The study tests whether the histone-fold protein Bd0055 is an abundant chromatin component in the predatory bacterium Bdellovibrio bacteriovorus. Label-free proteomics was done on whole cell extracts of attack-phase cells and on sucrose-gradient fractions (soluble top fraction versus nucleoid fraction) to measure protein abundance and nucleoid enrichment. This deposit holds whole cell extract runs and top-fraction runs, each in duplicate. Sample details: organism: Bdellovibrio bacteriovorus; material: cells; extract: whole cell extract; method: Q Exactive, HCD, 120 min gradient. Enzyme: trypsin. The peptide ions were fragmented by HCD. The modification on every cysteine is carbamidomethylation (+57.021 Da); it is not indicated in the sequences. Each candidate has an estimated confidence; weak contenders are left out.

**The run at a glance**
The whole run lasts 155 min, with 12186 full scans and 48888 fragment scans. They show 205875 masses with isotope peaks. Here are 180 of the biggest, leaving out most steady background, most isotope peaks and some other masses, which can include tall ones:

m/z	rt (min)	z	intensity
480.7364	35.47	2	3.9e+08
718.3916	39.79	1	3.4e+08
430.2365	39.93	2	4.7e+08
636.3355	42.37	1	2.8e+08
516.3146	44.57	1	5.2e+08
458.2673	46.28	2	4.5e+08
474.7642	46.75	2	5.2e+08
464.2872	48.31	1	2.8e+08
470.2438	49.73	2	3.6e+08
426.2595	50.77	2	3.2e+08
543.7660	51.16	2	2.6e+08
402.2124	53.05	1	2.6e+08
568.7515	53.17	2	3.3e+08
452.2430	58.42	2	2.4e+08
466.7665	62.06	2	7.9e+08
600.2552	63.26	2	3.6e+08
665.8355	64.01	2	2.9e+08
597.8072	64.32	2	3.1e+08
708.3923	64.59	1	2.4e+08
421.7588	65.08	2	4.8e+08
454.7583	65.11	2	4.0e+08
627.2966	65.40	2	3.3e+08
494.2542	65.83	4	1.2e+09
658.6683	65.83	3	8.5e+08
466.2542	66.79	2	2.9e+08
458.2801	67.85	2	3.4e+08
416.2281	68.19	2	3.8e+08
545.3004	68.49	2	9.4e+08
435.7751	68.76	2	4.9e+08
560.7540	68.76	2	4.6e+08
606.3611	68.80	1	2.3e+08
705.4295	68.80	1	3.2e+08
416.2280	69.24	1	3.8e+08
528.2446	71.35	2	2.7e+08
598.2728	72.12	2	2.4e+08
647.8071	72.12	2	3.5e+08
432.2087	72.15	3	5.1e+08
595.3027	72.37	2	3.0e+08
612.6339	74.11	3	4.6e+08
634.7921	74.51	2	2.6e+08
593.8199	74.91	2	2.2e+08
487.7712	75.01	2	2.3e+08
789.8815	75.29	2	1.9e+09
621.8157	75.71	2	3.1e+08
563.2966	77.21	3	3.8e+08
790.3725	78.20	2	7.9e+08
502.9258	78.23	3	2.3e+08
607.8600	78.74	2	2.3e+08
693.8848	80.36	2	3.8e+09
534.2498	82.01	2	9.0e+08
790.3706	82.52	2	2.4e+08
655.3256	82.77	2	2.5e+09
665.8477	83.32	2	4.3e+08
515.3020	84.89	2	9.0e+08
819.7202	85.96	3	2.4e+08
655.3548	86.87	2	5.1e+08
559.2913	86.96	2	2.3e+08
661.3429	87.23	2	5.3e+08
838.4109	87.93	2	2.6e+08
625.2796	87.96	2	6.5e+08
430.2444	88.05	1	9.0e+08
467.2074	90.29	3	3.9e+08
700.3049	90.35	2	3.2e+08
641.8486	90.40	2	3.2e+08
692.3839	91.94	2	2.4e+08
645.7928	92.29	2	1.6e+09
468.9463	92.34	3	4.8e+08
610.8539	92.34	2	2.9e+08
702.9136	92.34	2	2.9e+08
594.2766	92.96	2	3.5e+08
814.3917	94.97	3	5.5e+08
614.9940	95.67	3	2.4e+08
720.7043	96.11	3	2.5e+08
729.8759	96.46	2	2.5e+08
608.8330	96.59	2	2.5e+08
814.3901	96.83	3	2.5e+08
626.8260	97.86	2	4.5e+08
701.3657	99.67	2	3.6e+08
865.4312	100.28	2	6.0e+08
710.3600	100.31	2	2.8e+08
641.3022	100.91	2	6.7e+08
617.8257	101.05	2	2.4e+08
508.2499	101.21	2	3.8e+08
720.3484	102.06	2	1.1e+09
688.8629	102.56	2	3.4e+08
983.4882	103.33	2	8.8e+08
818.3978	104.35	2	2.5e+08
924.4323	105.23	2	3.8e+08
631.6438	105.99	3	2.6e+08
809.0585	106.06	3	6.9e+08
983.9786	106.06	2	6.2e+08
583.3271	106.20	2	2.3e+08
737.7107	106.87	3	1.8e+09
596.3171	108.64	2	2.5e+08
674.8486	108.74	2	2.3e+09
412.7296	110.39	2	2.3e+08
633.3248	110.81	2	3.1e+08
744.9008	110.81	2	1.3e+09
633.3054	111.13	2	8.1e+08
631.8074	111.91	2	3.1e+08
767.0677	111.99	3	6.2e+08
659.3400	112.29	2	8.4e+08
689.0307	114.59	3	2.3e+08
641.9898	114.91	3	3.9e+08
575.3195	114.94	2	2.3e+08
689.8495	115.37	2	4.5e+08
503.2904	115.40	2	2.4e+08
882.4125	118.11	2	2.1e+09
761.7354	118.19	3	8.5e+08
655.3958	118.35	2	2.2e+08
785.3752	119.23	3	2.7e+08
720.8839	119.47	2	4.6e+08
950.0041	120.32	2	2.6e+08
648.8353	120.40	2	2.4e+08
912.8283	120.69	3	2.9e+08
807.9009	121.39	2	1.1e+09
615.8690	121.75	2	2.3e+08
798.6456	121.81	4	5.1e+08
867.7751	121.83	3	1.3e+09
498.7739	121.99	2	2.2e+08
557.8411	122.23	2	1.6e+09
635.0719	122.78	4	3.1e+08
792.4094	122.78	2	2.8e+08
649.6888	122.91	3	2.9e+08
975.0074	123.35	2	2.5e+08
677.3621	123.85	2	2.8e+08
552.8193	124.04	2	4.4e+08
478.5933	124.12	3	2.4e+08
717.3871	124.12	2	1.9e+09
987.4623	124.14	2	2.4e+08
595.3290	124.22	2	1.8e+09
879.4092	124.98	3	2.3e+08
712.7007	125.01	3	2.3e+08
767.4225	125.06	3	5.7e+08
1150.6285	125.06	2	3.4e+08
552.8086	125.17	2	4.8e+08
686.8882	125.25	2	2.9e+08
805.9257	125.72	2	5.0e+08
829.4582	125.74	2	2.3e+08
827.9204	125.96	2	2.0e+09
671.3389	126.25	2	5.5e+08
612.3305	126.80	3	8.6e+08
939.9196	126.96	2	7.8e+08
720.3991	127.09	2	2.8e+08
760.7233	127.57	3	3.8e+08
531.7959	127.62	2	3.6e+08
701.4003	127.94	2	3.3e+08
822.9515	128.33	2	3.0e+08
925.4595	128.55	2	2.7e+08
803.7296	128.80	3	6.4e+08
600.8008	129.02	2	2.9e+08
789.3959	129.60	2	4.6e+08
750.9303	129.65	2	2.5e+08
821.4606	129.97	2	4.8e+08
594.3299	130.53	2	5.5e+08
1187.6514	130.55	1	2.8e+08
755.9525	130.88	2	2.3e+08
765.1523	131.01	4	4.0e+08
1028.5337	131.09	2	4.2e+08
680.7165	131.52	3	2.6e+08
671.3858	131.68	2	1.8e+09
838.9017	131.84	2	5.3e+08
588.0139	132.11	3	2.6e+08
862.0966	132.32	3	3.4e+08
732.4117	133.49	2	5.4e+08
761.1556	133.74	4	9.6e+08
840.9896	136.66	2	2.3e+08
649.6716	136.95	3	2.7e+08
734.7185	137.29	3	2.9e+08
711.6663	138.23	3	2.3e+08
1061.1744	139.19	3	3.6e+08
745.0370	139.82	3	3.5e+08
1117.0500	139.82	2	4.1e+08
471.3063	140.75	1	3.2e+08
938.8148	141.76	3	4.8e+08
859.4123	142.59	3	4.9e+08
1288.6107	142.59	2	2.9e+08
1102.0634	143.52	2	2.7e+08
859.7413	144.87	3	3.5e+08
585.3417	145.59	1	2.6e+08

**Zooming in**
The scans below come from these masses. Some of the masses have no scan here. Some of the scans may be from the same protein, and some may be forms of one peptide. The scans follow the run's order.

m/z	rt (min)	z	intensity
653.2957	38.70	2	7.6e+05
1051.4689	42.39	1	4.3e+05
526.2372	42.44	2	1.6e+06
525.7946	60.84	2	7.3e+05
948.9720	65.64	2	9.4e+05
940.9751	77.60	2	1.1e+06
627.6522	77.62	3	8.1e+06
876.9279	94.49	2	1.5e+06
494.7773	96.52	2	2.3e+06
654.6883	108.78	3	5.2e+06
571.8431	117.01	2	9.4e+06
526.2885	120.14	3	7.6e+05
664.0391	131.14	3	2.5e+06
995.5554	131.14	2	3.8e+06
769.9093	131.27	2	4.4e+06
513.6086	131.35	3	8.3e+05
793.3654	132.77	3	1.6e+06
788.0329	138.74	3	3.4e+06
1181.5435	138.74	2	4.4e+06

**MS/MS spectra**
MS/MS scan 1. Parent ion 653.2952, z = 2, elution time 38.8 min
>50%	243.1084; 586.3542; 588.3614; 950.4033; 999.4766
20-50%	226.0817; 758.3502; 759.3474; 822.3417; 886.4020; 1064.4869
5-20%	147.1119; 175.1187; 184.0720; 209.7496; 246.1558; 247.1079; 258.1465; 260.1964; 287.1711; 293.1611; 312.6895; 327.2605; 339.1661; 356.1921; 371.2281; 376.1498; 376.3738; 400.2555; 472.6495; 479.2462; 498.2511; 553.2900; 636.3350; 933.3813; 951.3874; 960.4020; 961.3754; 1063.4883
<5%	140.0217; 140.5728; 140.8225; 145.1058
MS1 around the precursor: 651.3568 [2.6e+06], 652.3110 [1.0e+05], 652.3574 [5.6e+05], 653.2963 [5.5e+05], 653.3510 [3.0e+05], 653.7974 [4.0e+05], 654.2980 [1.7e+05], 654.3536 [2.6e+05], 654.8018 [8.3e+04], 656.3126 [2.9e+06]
Assignments: 243.11 b2; 950.40 y8; 886.40 y8-64; 226.08 b2-17; 822.34 y7; 175.12 y1; 356.19 b3; 1063.49 y9; 246.16 y2; 339.17 b3-17
Candidates, best first:
#1 NQIQNDM(ox)AEAR (confidence 0.99)

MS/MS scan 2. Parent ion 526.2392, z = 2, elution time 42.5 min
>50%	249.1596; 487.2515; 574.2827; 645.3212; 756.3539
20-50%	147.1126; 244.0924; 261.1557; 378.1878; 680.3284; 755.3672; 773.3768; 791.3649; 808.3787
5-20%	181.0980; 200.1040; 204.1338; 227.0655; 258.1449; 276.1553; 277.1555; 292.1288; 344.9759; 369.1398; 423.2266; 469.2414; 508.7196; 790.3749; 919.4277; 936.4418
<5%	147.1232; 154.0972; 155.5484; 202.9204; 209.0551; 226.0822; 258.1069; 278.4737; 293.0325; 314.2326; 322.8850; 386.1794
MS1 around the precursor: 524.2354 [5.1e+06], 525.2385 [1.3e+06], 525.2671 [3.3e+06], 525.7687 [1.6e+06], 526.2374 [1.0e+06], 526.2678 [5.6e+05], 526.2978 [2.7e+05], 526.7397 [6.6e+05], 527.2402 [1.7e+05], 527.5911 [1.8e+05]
Assignments: 244.09 b2; 147.11 y1; 680.33 y5; 808.38 y6; 423.23 y3; 936.44 y7; 790.37 y6-18; 227.07 b2-17; 258.14 y2-18; 276.16 y2; 226.08 b2-18
Candidates, best first:
#1 DQQEQFEK (confidence 0.99)
Likely interfering peptide: LYQASPEGGK [z=2] - 204.13 y2; 261.16 y3; 277.16 b2; 487.25 y5; 574.28 y6; 645.32 y7; 773.38 y8

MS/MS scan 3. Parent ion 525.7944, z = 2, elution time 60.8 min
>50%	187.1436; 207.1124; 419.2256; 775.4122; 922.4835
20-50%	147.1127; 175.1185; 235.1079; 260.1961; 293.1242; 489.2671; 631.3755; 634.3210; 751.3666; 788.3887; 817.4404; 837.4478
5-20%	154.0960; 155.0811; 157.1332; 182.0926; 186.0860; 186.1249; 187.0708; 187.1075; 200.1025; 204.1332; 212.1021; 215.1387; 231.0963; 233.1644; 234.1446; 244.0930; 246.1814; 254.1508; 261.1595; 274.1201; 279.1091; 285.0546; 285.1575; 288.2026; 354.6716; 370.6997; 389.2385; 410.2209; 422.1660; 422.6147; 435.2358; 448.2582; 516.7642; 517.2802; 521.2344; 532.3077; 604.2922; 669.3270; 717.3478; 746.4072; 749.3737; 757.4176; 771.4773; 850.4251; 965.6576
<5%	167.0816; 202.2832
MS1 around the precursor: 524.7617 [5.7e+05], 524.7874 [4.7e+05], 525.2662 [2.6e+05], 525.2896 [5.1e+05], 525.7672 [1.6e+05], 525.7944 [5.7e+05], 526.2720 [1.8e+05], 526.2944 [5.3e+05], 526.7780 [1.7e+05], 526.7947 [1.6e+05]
Assignments: 775.41 y7; 922.48 y8; 147.11 y1; 260.20 y2; 389.24 y3; 757.42 y7-18; 517.28 parent-17^2
Candidates, best first:
#1 KFSGIEELK (confidence 0.85)

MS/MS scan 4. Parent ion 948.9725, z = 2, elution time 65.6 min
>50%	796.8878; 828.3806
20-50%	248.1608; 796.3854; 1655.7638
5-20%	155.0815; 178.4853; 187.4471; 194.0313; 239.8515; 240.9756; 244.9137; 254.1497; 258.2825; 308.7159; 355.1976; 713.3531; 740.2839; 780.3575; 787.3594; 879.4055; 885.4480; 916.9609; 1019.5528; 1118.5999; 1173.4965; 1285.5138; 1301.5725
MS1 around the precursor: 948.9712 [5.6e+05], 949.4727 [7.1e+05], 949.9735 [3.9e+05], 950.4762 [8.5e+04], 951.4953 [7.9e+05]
Assignments: 828.38 y16^2; 796.89 y16-64^2 iso1; 796.39 y16-64^2; 248.16 y2; 1655.76 y16; 254.15 internal PGV; 1173.50 y11; 780.36 y8-64; 1301.57 y12; 355.20 internal PGVT
Candidates, best first:
#1 KLPGVTQTEVGYM(ox)GGDTK (confidence 0.60)

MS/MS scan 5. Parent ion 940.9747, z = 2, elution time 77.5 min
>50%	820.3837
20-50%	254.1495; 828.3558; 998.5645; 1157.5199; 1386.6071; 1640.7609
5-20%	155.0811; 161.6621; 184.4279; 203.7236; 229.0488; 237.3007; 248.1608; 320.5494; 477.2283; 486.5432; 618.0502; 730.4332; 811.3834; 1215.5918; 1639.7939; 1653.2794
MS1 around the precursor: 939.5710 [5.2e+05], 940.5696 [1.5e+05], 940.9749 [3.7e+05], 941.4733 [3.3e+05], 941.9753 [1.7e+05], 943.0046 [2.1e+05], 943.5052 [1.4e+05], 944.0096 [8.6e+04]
Assignments: 820.38 y16^2; 1386.61 y13; 828.36 y8; 1157.52 y11; 254.15 internal PGV; 1639.79 y16; 477.23 y5; 248.16 y2; 155.08 internal PG; 811.38 y16-18^2
Candidates, best first:
#1 KLPGVTQTEVGYMGGDTK (confidence 0.90)

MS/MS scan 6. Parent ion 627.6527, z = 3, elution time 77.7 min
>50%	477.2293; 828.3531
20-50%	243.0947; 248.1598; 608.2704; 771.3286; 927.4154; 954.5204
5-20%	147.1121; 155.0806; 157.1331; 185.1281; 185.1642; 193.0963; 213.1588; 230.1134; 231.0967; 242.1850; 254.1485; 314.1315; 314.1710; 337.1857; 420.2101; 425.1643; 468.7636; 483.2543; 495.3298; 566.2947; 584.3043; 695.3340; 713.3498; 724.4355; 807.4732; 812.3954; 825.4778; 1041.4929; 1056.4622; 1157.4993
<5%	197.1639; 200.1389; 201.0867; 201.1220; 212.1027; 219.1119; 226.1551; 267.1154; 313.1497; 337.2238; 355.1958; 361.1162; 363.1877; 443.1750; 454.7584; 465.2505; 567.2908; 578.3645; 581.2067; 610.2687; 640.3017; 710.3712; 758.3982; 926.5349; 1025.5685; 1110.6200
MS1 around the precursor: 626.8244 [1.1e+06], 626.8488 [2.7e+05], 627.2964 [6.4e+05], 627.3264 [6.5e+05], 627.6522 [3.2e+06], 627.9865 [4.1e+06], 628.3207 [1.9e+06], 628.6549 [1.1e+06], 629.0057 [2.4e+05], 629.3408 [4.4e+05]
Same neutral mass as scan 5, in a different charge state and at about the same time. Recurring here: scan 5's y2, y5, y8 and y11.
Assignments: 828.35 y8; 477.23 y5; 608.27 y6; 927.42 y9; 248.16 y2; 954.52 b9; 771.33 y7; 242.19 b2; 254.15 internal PGV; 495.33 b5; 147.11 y1; 155.08 internal PG; 231.10 internal TE; 483.25 internal PGVTQ; 1157.50 y11; 825.48 b8; 1056.46 y10; 230.11 y5-18^2; 584.30 internal PGVTQT; 807.47 b8-18; 468.76 b9-18^2; 724.44 b7; 420.21 y4; 361.12 internal MGGD; 363.19 y3; 355.20 internal PGVT; 1110.62 b11; 201.12 internal VT; 578.36 b6-18
Candidates, best first:
#1 KLPGVTQTEVGYMGGDTK (confidence 0.99)

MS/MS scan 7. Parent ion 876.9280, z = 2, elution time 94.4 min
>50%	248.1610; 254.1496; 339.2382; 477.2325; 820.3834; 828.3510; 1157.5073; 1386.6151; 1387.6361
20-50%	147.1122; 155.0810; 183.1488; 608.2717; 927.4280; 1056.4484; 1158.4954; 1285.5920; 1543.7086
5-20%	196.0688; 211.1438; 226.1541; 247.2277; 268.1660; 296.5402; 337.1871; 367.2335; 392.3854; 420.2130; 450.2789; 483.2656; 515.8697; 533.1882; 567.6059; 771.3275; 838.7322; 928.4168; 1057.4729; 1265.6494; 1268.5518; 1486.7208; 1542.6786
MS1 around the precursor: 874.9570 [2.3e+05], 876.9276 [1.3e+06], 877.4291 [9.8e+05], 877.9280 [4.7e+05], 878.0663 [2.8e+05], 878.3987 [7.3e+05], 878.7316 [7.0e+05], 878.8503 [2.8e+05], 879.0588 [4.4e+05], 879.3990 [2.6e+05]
Relative to scan 5, this peptide measures about 128.09 Da lighter. Recurring here: scan 5's y2, y5, y8, y11, y13 and y16^2.
Assignments: 1386.62 y13; 828.35 y8; 1157.51 y11; 820.38 y16^2; 339.24 a4; 254.15 internal PGV; 248.16 y2; 477.23 y5; 927.43 y9; 608.27 y6; 155.08 internal PG; 1285.59 y12; 183.15 a2; 1056.45 y10; 147.11 y1; 367.23 b4; 1268.55 y12-17; 771.33 y7; 268.17 b3; 450.28 b5-18; 211.14 b2; 420.21 y4
Candidates, best first:
#1 LPGVTQTEVGYMGGDTK (confidence 0.99)

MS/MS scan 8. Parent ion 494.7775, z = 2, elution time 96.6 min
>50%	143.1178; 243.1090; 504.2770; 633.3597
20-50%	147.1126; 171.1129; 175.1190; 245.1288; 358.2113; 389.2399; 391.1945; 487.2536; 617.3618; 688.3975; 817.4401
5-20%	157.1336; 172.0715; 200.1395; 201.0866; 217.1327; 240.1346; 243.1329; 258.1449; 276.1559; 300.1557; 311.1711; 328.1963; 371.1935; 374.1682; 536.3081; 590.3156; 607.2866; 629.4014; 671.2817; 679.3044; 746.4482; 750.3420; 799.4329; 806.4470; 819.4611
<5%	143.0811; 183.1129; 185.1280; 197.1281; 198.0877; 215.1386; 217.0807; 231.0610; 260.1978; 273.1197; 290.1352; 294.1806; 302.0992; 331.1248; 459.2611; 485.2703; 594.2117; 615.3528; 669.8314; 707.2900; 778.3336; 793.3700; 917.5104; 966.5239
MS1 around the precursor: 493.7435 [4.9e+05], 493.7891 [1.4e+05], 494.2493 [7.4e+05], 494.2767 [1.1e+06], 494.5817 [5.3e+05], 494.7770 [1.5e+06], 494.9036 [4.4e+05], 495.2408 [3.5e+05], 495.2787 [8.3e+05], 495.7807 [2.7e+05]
Assignments: 633.36 y5; 243.11 b3; 358.21 internal IPF; 389.24 y3; 147.11 y1; 487.25 internal PFLE; 276.16 y2; 258.14 y2-18; 746.45 y6; 536.31 y4; 917.51 y8; 459.26 y8^2; 615.35 y5-18
Candidates, best first:
#1 AGNIPFLEK (confidence 0.99)

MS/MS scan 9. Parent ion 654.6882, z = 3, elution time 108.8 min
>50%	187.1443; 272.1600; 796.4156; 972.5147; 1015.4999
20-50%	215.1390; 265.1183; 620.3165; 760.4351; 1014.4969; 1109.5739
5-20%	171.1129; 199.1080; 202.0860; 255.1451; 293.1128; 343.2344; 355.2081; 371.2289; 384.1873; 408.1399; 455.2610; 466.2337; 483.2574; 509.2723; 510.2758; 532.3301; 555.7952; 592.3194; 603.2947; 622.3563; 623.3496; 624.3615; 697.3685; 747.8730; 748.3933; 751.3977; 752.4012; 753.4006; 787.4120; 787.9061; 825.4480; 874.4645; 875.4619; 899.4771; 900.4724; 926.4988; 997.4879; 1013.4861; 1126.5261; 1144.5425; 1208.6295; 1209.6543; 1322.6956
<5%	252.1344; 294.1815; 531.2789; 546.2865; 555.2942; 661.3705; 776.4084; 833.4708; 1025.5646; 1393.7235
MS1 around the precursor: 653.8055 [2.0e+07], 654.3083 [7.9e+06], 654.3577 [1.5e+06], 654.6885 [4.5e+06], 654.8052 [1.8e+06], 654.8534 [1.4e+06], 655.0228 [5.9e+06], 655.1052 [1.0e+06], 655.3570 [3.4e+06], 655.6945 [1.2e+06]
Assignments: 972.51 y8; 187.14 a2; 272.16 b3; 796.42 y14^2; 1109.57 y9; 215.14 b2; 760.44 y6; 620.32 internal PTANVH; 384.19 internal PTAN; 343.23 a4; 483.26 internal PTANV; 875.46 y7; 622.36 b7-18; 1322.70 y11; 787.91 y14-17^2; 532.33 y4; 874.46 y16^2; 697.37 y12^2; 371.23 b4; 255.15 y2-17; 787.41 y14-18^2; 199.11 internal PT; 171.11 internal IG; 555.80 y9^2 iso1; 1393.72 y12; 546.29 y9-18^2; 555.29 y9^2; 661.37 y5
Candidates, best first:
#1 TIGVPTANVHPDVEFIPR (confidence 0.99)

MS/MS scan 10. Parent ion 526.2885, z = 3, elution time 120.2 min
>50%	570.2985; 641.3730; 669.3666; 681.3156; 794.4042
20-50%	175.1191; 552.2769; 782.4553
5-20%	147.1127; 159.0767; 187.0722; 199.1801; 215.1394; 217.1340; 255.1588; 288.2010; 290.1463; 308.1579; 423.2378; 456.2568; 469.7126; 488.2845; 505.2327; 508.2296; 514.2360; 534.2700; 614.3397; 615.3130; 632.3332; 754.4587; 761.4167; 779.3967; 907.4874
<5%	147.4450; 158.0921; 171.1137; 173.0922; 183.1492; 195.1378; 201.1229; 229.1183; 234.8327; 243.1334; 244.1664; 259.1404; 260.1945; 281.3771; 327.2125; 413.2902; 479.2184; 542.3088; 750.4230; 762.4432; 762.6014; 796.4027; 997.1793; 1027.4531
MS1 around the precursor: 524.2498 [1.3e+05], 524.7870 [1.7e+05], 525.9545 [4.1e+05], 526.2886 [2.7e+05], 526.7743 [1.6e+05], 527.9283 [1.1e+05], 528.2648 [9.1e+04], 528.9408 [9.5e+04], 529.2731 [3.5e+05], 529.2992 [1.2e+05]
Assignments: 794.40 y6; 570.30 b5; 669.37 b6; 641.37 a6; 681.32 y5; 552.28 y4; 175.12 y1; 782.46 b7; 423.24 y3; 754.46 a7; 456.26 b4; 907.49 y7; 534.27 y4-18; 215.14 internal IE-28; 327.21 b3; 259.14 y2-17; 243.13 internal IE; 171.11 internal GI; 158.09 y1-17
Candidates, best first:
#1 RGIENVIIEEFTR at M+1 (confidence 0.99)

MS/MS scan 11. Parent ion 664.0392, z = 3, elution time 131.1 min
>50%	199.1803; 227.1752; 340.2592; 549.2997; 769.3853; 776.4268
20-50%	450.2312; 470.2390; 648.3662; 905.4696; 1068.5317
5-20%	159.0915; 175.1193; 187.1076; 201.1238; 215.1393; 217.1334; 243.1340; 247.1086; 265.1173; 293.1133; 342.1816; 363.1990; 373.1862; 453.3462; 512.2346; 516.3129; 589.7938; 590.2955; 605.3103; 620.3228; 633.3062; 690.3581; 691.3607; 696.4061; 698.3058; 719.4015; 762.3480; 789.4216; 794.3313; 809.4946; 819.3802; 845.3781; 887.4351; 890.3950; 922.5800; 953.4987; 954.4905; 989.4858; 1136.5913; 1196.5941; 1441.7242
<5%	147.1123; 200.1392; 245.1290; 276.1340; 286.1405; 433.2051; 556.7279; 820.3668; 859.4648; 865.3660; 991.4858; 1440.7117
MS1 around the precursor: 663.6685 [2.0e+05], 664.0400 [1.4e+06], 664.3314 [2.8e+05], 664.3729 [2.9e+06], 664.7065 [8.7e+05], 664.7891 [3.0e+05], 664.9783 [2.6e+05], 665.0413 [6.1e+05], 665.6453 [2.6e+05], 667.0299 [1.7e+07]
Assignments: 769.39 y14^2; 227.18 b2; 776.43 y8; 199.18 a2; 340.26 b3; 549.30 y5; 1068.53 y10; 450.23 y4; 905.47 y9; 470.24 internal PPFQ; 648.37 y6; 175.12 y1; 762.35 internal PPFQYE; 265.12 internal YE-28; 342.18 internal PPF; 633.31 internal PPFQY; 719.40 y7; 1196.59 y11; 293.11 internal YE; 187.11 internal VS; 217.13 internal PF-28; 453.35 b4; 373.19 internal PFQ; 363.20 y3; 922.58 b8; 590.30 y11-18^2 iso1; 589.79 y11-18^2; 245.13 internal PF; 276.13 internal FQ; 1440.71 y13; 433.21 y4-17
Candidates, best first:
#1 LIIIPPFQYEGAVVSSTR (confidence 0.99)

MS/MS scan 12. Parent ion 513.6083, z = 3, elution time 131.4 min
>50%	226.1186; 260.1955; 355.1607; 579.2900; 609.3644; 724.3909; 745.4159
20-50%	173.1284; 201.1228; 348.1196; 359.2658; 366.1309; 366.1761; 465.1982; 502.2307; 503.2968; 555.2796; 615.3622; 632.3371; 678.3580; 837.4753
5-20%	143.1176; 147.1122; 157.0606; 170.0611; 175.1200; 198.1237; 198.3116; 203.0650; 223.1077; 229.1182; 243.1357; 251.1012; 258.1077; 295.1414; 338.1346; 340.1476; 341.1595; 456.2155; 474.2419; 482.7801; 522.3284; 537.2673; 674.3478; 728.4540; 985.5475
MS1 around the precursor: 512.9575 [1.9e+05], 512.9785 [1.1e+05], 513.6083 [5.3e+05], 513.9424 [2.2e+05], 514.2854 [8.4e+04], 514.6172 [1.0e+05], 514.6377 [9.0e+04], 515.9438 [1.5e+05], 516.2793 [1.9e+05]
Assignments: 724.39 y6; 355.16 internal PQE; 609.36 y5; 260.20 y2; 502.23 internal PQEF; 173.13 a2; 201.12 b2; 366.13 internal DSY; 348.12 internal DSY-18; 465.20 internal DSYV; 359.27 y3; 837.48 y7; 555.28 b5; 147.11 y1; 522.33 y4; 537.27 b5-18
Candidates, best first:
#1 VTPQEFLDSYVLK (confidence 0.99)

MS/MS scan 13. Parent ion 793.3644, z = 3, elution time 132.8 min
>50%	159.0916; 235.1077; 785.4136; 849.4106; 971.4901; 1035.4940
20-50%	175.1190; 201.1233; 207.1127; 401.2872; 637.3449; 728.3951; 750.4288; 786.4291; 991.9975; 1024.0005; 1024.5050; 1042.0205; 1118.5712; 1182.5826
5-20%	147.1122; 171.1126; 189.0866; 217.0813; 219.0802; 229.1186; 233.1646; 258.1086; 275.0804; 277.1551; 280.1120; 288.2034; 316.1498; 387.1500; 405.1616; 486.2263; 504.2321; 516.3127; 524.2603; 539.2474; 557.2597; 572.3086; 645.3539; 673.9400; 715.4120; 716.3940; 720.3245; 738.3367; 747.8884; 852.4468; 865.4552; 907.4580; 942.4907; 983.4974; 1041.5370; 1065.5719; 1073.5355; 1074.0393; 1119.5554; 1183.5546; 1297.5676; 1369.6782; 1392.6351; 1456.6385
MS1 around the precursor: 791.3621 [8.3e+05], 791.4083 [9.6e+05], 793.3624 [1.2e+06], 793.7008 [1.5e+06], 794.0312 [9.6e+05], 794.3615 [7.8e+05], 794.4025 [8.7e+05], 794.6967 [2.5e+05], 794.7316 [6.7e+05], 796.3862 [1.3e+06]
Assignments: 849.41 y7; 785.41 y7-64; 1035.49 y8; 971.49 y8-64; 159.09 imm W; 175.12 y1; 401.29 y3; 728.40 y6-64; 316.15 internal SEV; 1456.64 y12; 1392.64 y12-64; 516.31 y4; 258.11 b3-18; 405.16 b4; 189.09 b2; 738.34 b7; 720.32 b7-18; 486.23 b5-18; 645.35 y5; 387.15 b4-18; 275.08 internal GGC; 288.20 y2; 504.23 b5; 557.26 b6-18
Candidates, best first:
#1 STSEVAYLAGGCFWGM(ox)EDLLR (confidence 0.99)

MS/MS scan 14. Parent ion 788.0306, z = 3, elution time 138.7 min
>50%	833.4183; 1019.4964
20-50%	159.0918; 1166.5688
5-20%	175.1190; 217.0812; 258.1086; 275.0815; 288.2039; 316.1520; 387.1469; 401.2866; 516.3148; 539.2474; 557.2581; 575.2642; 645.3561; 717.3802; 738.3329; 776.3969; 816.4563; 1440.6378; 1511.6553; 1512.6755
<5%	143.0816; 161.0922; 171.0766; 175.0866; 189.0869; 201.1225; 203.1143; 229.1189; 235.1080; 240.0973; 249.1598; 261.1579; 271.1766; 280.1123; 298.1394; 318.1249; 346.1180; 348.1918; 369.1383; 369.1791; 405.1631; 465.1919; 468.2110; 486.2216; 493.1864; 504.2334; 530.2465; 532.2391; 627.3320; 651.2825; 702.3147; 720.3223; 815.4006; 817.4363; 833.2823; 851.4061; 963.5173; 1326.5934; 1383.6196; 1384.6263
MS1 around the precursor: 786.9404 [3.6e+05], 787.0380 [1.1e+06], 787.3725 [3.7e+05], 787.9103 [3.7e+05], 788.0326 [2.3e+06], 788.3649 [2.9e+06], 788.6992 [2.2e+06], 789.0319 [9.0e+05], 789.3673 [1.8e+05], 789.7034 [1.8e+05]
Against scan 13, this peptide measures about 16.00 Da lighter. Recurring here: scan 13's b4, b5, b7, y1, y2, y3, y4 and y5. Moved by the same mass: scan 13's y7 to 833.42, y8 to 1019.50, y12 to 1440.64.
Assignments: 833.42 y7; 1019.50 y8; 159.09 imm W; 1166.57 y9; 401.29 y3; 645.36 y5; 776.40 y6; 175.12 y1; 1440.64 y12; 516.31 y4; 217.08 internal SE; 387.15 b4-18; 557.26 b6-18; 738.33 b7; 275.08 internal GGC; 288.20 y2; 575.26 b6; 316.15 internal SEV; 258.11 b3-18; 189.09 b2; 405.16 b4; 1326.59 y10; 486.22 b5-18; 346.12 internal AGGC; 720.32 b7-18; 504.23 b5; 348.19 internal AYL; 235.11 internal AY; 161.09 a2; 298.14 internal SEV-18; 851.41 b8; 1383.62 y11; 229.12 internal EV; 271.18 y2-17; 171.08 b2-18; 201.12 internal EV-28; 815.40 y7-18
Candidates, best first:
#1 STSEVAYLAGGCFWGMEDLLR (confidence 0.99)

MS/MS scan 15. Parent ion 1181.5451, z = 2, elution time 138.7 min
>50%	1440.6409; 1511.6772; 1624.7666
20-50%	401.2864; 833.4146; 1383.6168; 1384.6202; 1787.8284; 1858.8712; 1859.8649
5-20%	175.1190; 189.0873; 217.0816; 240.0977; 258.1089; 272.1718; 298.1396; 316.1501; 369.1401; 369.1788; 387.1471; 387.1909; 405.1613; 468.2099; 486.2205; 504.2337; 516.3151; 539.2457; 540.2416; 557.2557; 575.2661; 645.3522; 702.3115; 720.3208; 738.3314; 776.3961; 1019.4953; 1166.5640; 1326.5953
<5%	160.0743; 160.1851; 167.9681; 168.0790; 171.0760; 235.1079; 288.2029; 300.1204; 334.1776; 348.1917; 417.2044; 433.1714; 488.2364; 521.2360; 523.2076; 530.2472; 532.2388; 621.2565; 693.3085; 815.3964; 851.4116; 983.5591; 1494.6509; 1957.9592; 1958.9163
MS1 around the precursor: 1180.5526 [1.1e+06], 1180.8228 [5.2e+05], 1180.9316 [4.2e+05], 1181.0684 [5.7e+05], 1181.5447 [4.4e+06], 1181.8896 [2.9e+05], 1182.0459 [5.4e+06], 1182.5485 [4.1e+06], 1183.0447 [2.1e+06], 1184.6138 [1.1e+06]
The same neutral mass as scan 14, at another charge and at about the same time. Shared peaks include that scan's y5, y6, y7, y8, y9, y10, y11 and y12.
Assignments: 1440.64 y12; 1511.68 y13; 1624.77 y14; 1859.86 y16 iso1; 833.41 y7; 1787.83 y15; 1384.62 y11 iso1; 401.29 y3; 1383.62 y11; 1858.87 y16; 1019.50 y8; 405.16 b4; 175.12 y1; 575.27 b6; 1166.56 y9; 387.15 b4-18; 557.26 b6-18; 316.15 internal SEV; 1326.60 y10; 516.32 y4; 738.33 b7; 486.22 b5-18; 217.08 internal SE; 504.23 b5; 720.32 b7-18; 645.35 y5; 189.09 b2; 776.40 y6; 298.14 internal SEV-18; 258.11 b3-18; 171.08 b2-18; 288.20 y2; 851.41 b8; 348.19 internal AYL; 235.11 internal AY; 334.18 internal VAY; 1494.65 y13-17
Candidates, best first:
#1 STSEVAYLAGGCFWGMEDLLR (confidence 0.99)

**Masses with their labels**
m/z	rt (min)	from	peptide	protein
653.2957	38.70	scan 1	NQIQNDM(ox)AEAR	ribC
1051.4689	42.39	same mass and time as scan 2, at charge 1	DQQEQFEK	ribC
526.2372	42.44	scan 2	DQQEQFEK	ribC
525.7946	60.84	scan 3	KFSGIEELK	ribC
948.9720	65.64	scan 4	KLPGVTQTEVGYM(ox)GGDTK (uncertain)	msrA, if the peptide is right
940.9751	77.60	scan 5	KLPGVTQTEVGYMGGDTK	msrA
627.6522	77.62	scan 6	KLPGVTQTEVGYMGGDTK	msrA
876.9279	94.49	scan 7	LPGVTQTEVGYMGGDTK	msrA
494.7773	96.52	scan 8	AGNIPFLEK	ribC
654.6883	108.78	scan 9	TIGVPTANVHPDVEFIPR	ribC
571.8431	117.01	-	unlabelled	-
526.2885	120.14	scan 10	RGIENVIIEEFTR at M+1	ribC
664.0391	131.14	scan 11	LIIIPPFQYEGAVVSSTR	ribC
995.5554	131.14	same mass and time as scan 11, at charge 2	LIIIPPFQYEGAVVSSTR	ribC
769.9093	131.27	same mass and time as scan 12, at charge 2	VTPQEFLDSYVLK	ribC
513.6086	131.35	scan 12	VTPQEFLDSYVLK	ribC
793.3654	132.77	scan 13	STSEVAYLAGGCFWGM(ox)EDLLR	msrA
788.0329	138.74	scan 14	STSEVAYLAGGCFWGMEDLLR	msrA
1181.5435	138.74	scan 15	STSEVAYLAGGCFWGMEDLLR	msrA

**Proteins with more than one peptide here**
- Scans 1, 2, 3, 8, 9, 10, 11 and 12: 8 peptides of Riboflavin biosynthesis protein (ribC, Q6MMW6). These scans cover residues 76-96, 101-113, 133-141, 150-167, 203-220 and 286-305 of its 314 residues.
- Scans 5, 6, 7, 13, 14 and 15: 3 peptides of Peptide methionine sulfoxide reductase MsrA (msrA, Q6MP12). These scans cover residues 34-72 of its 200 residues. Scan 4 may belong here too.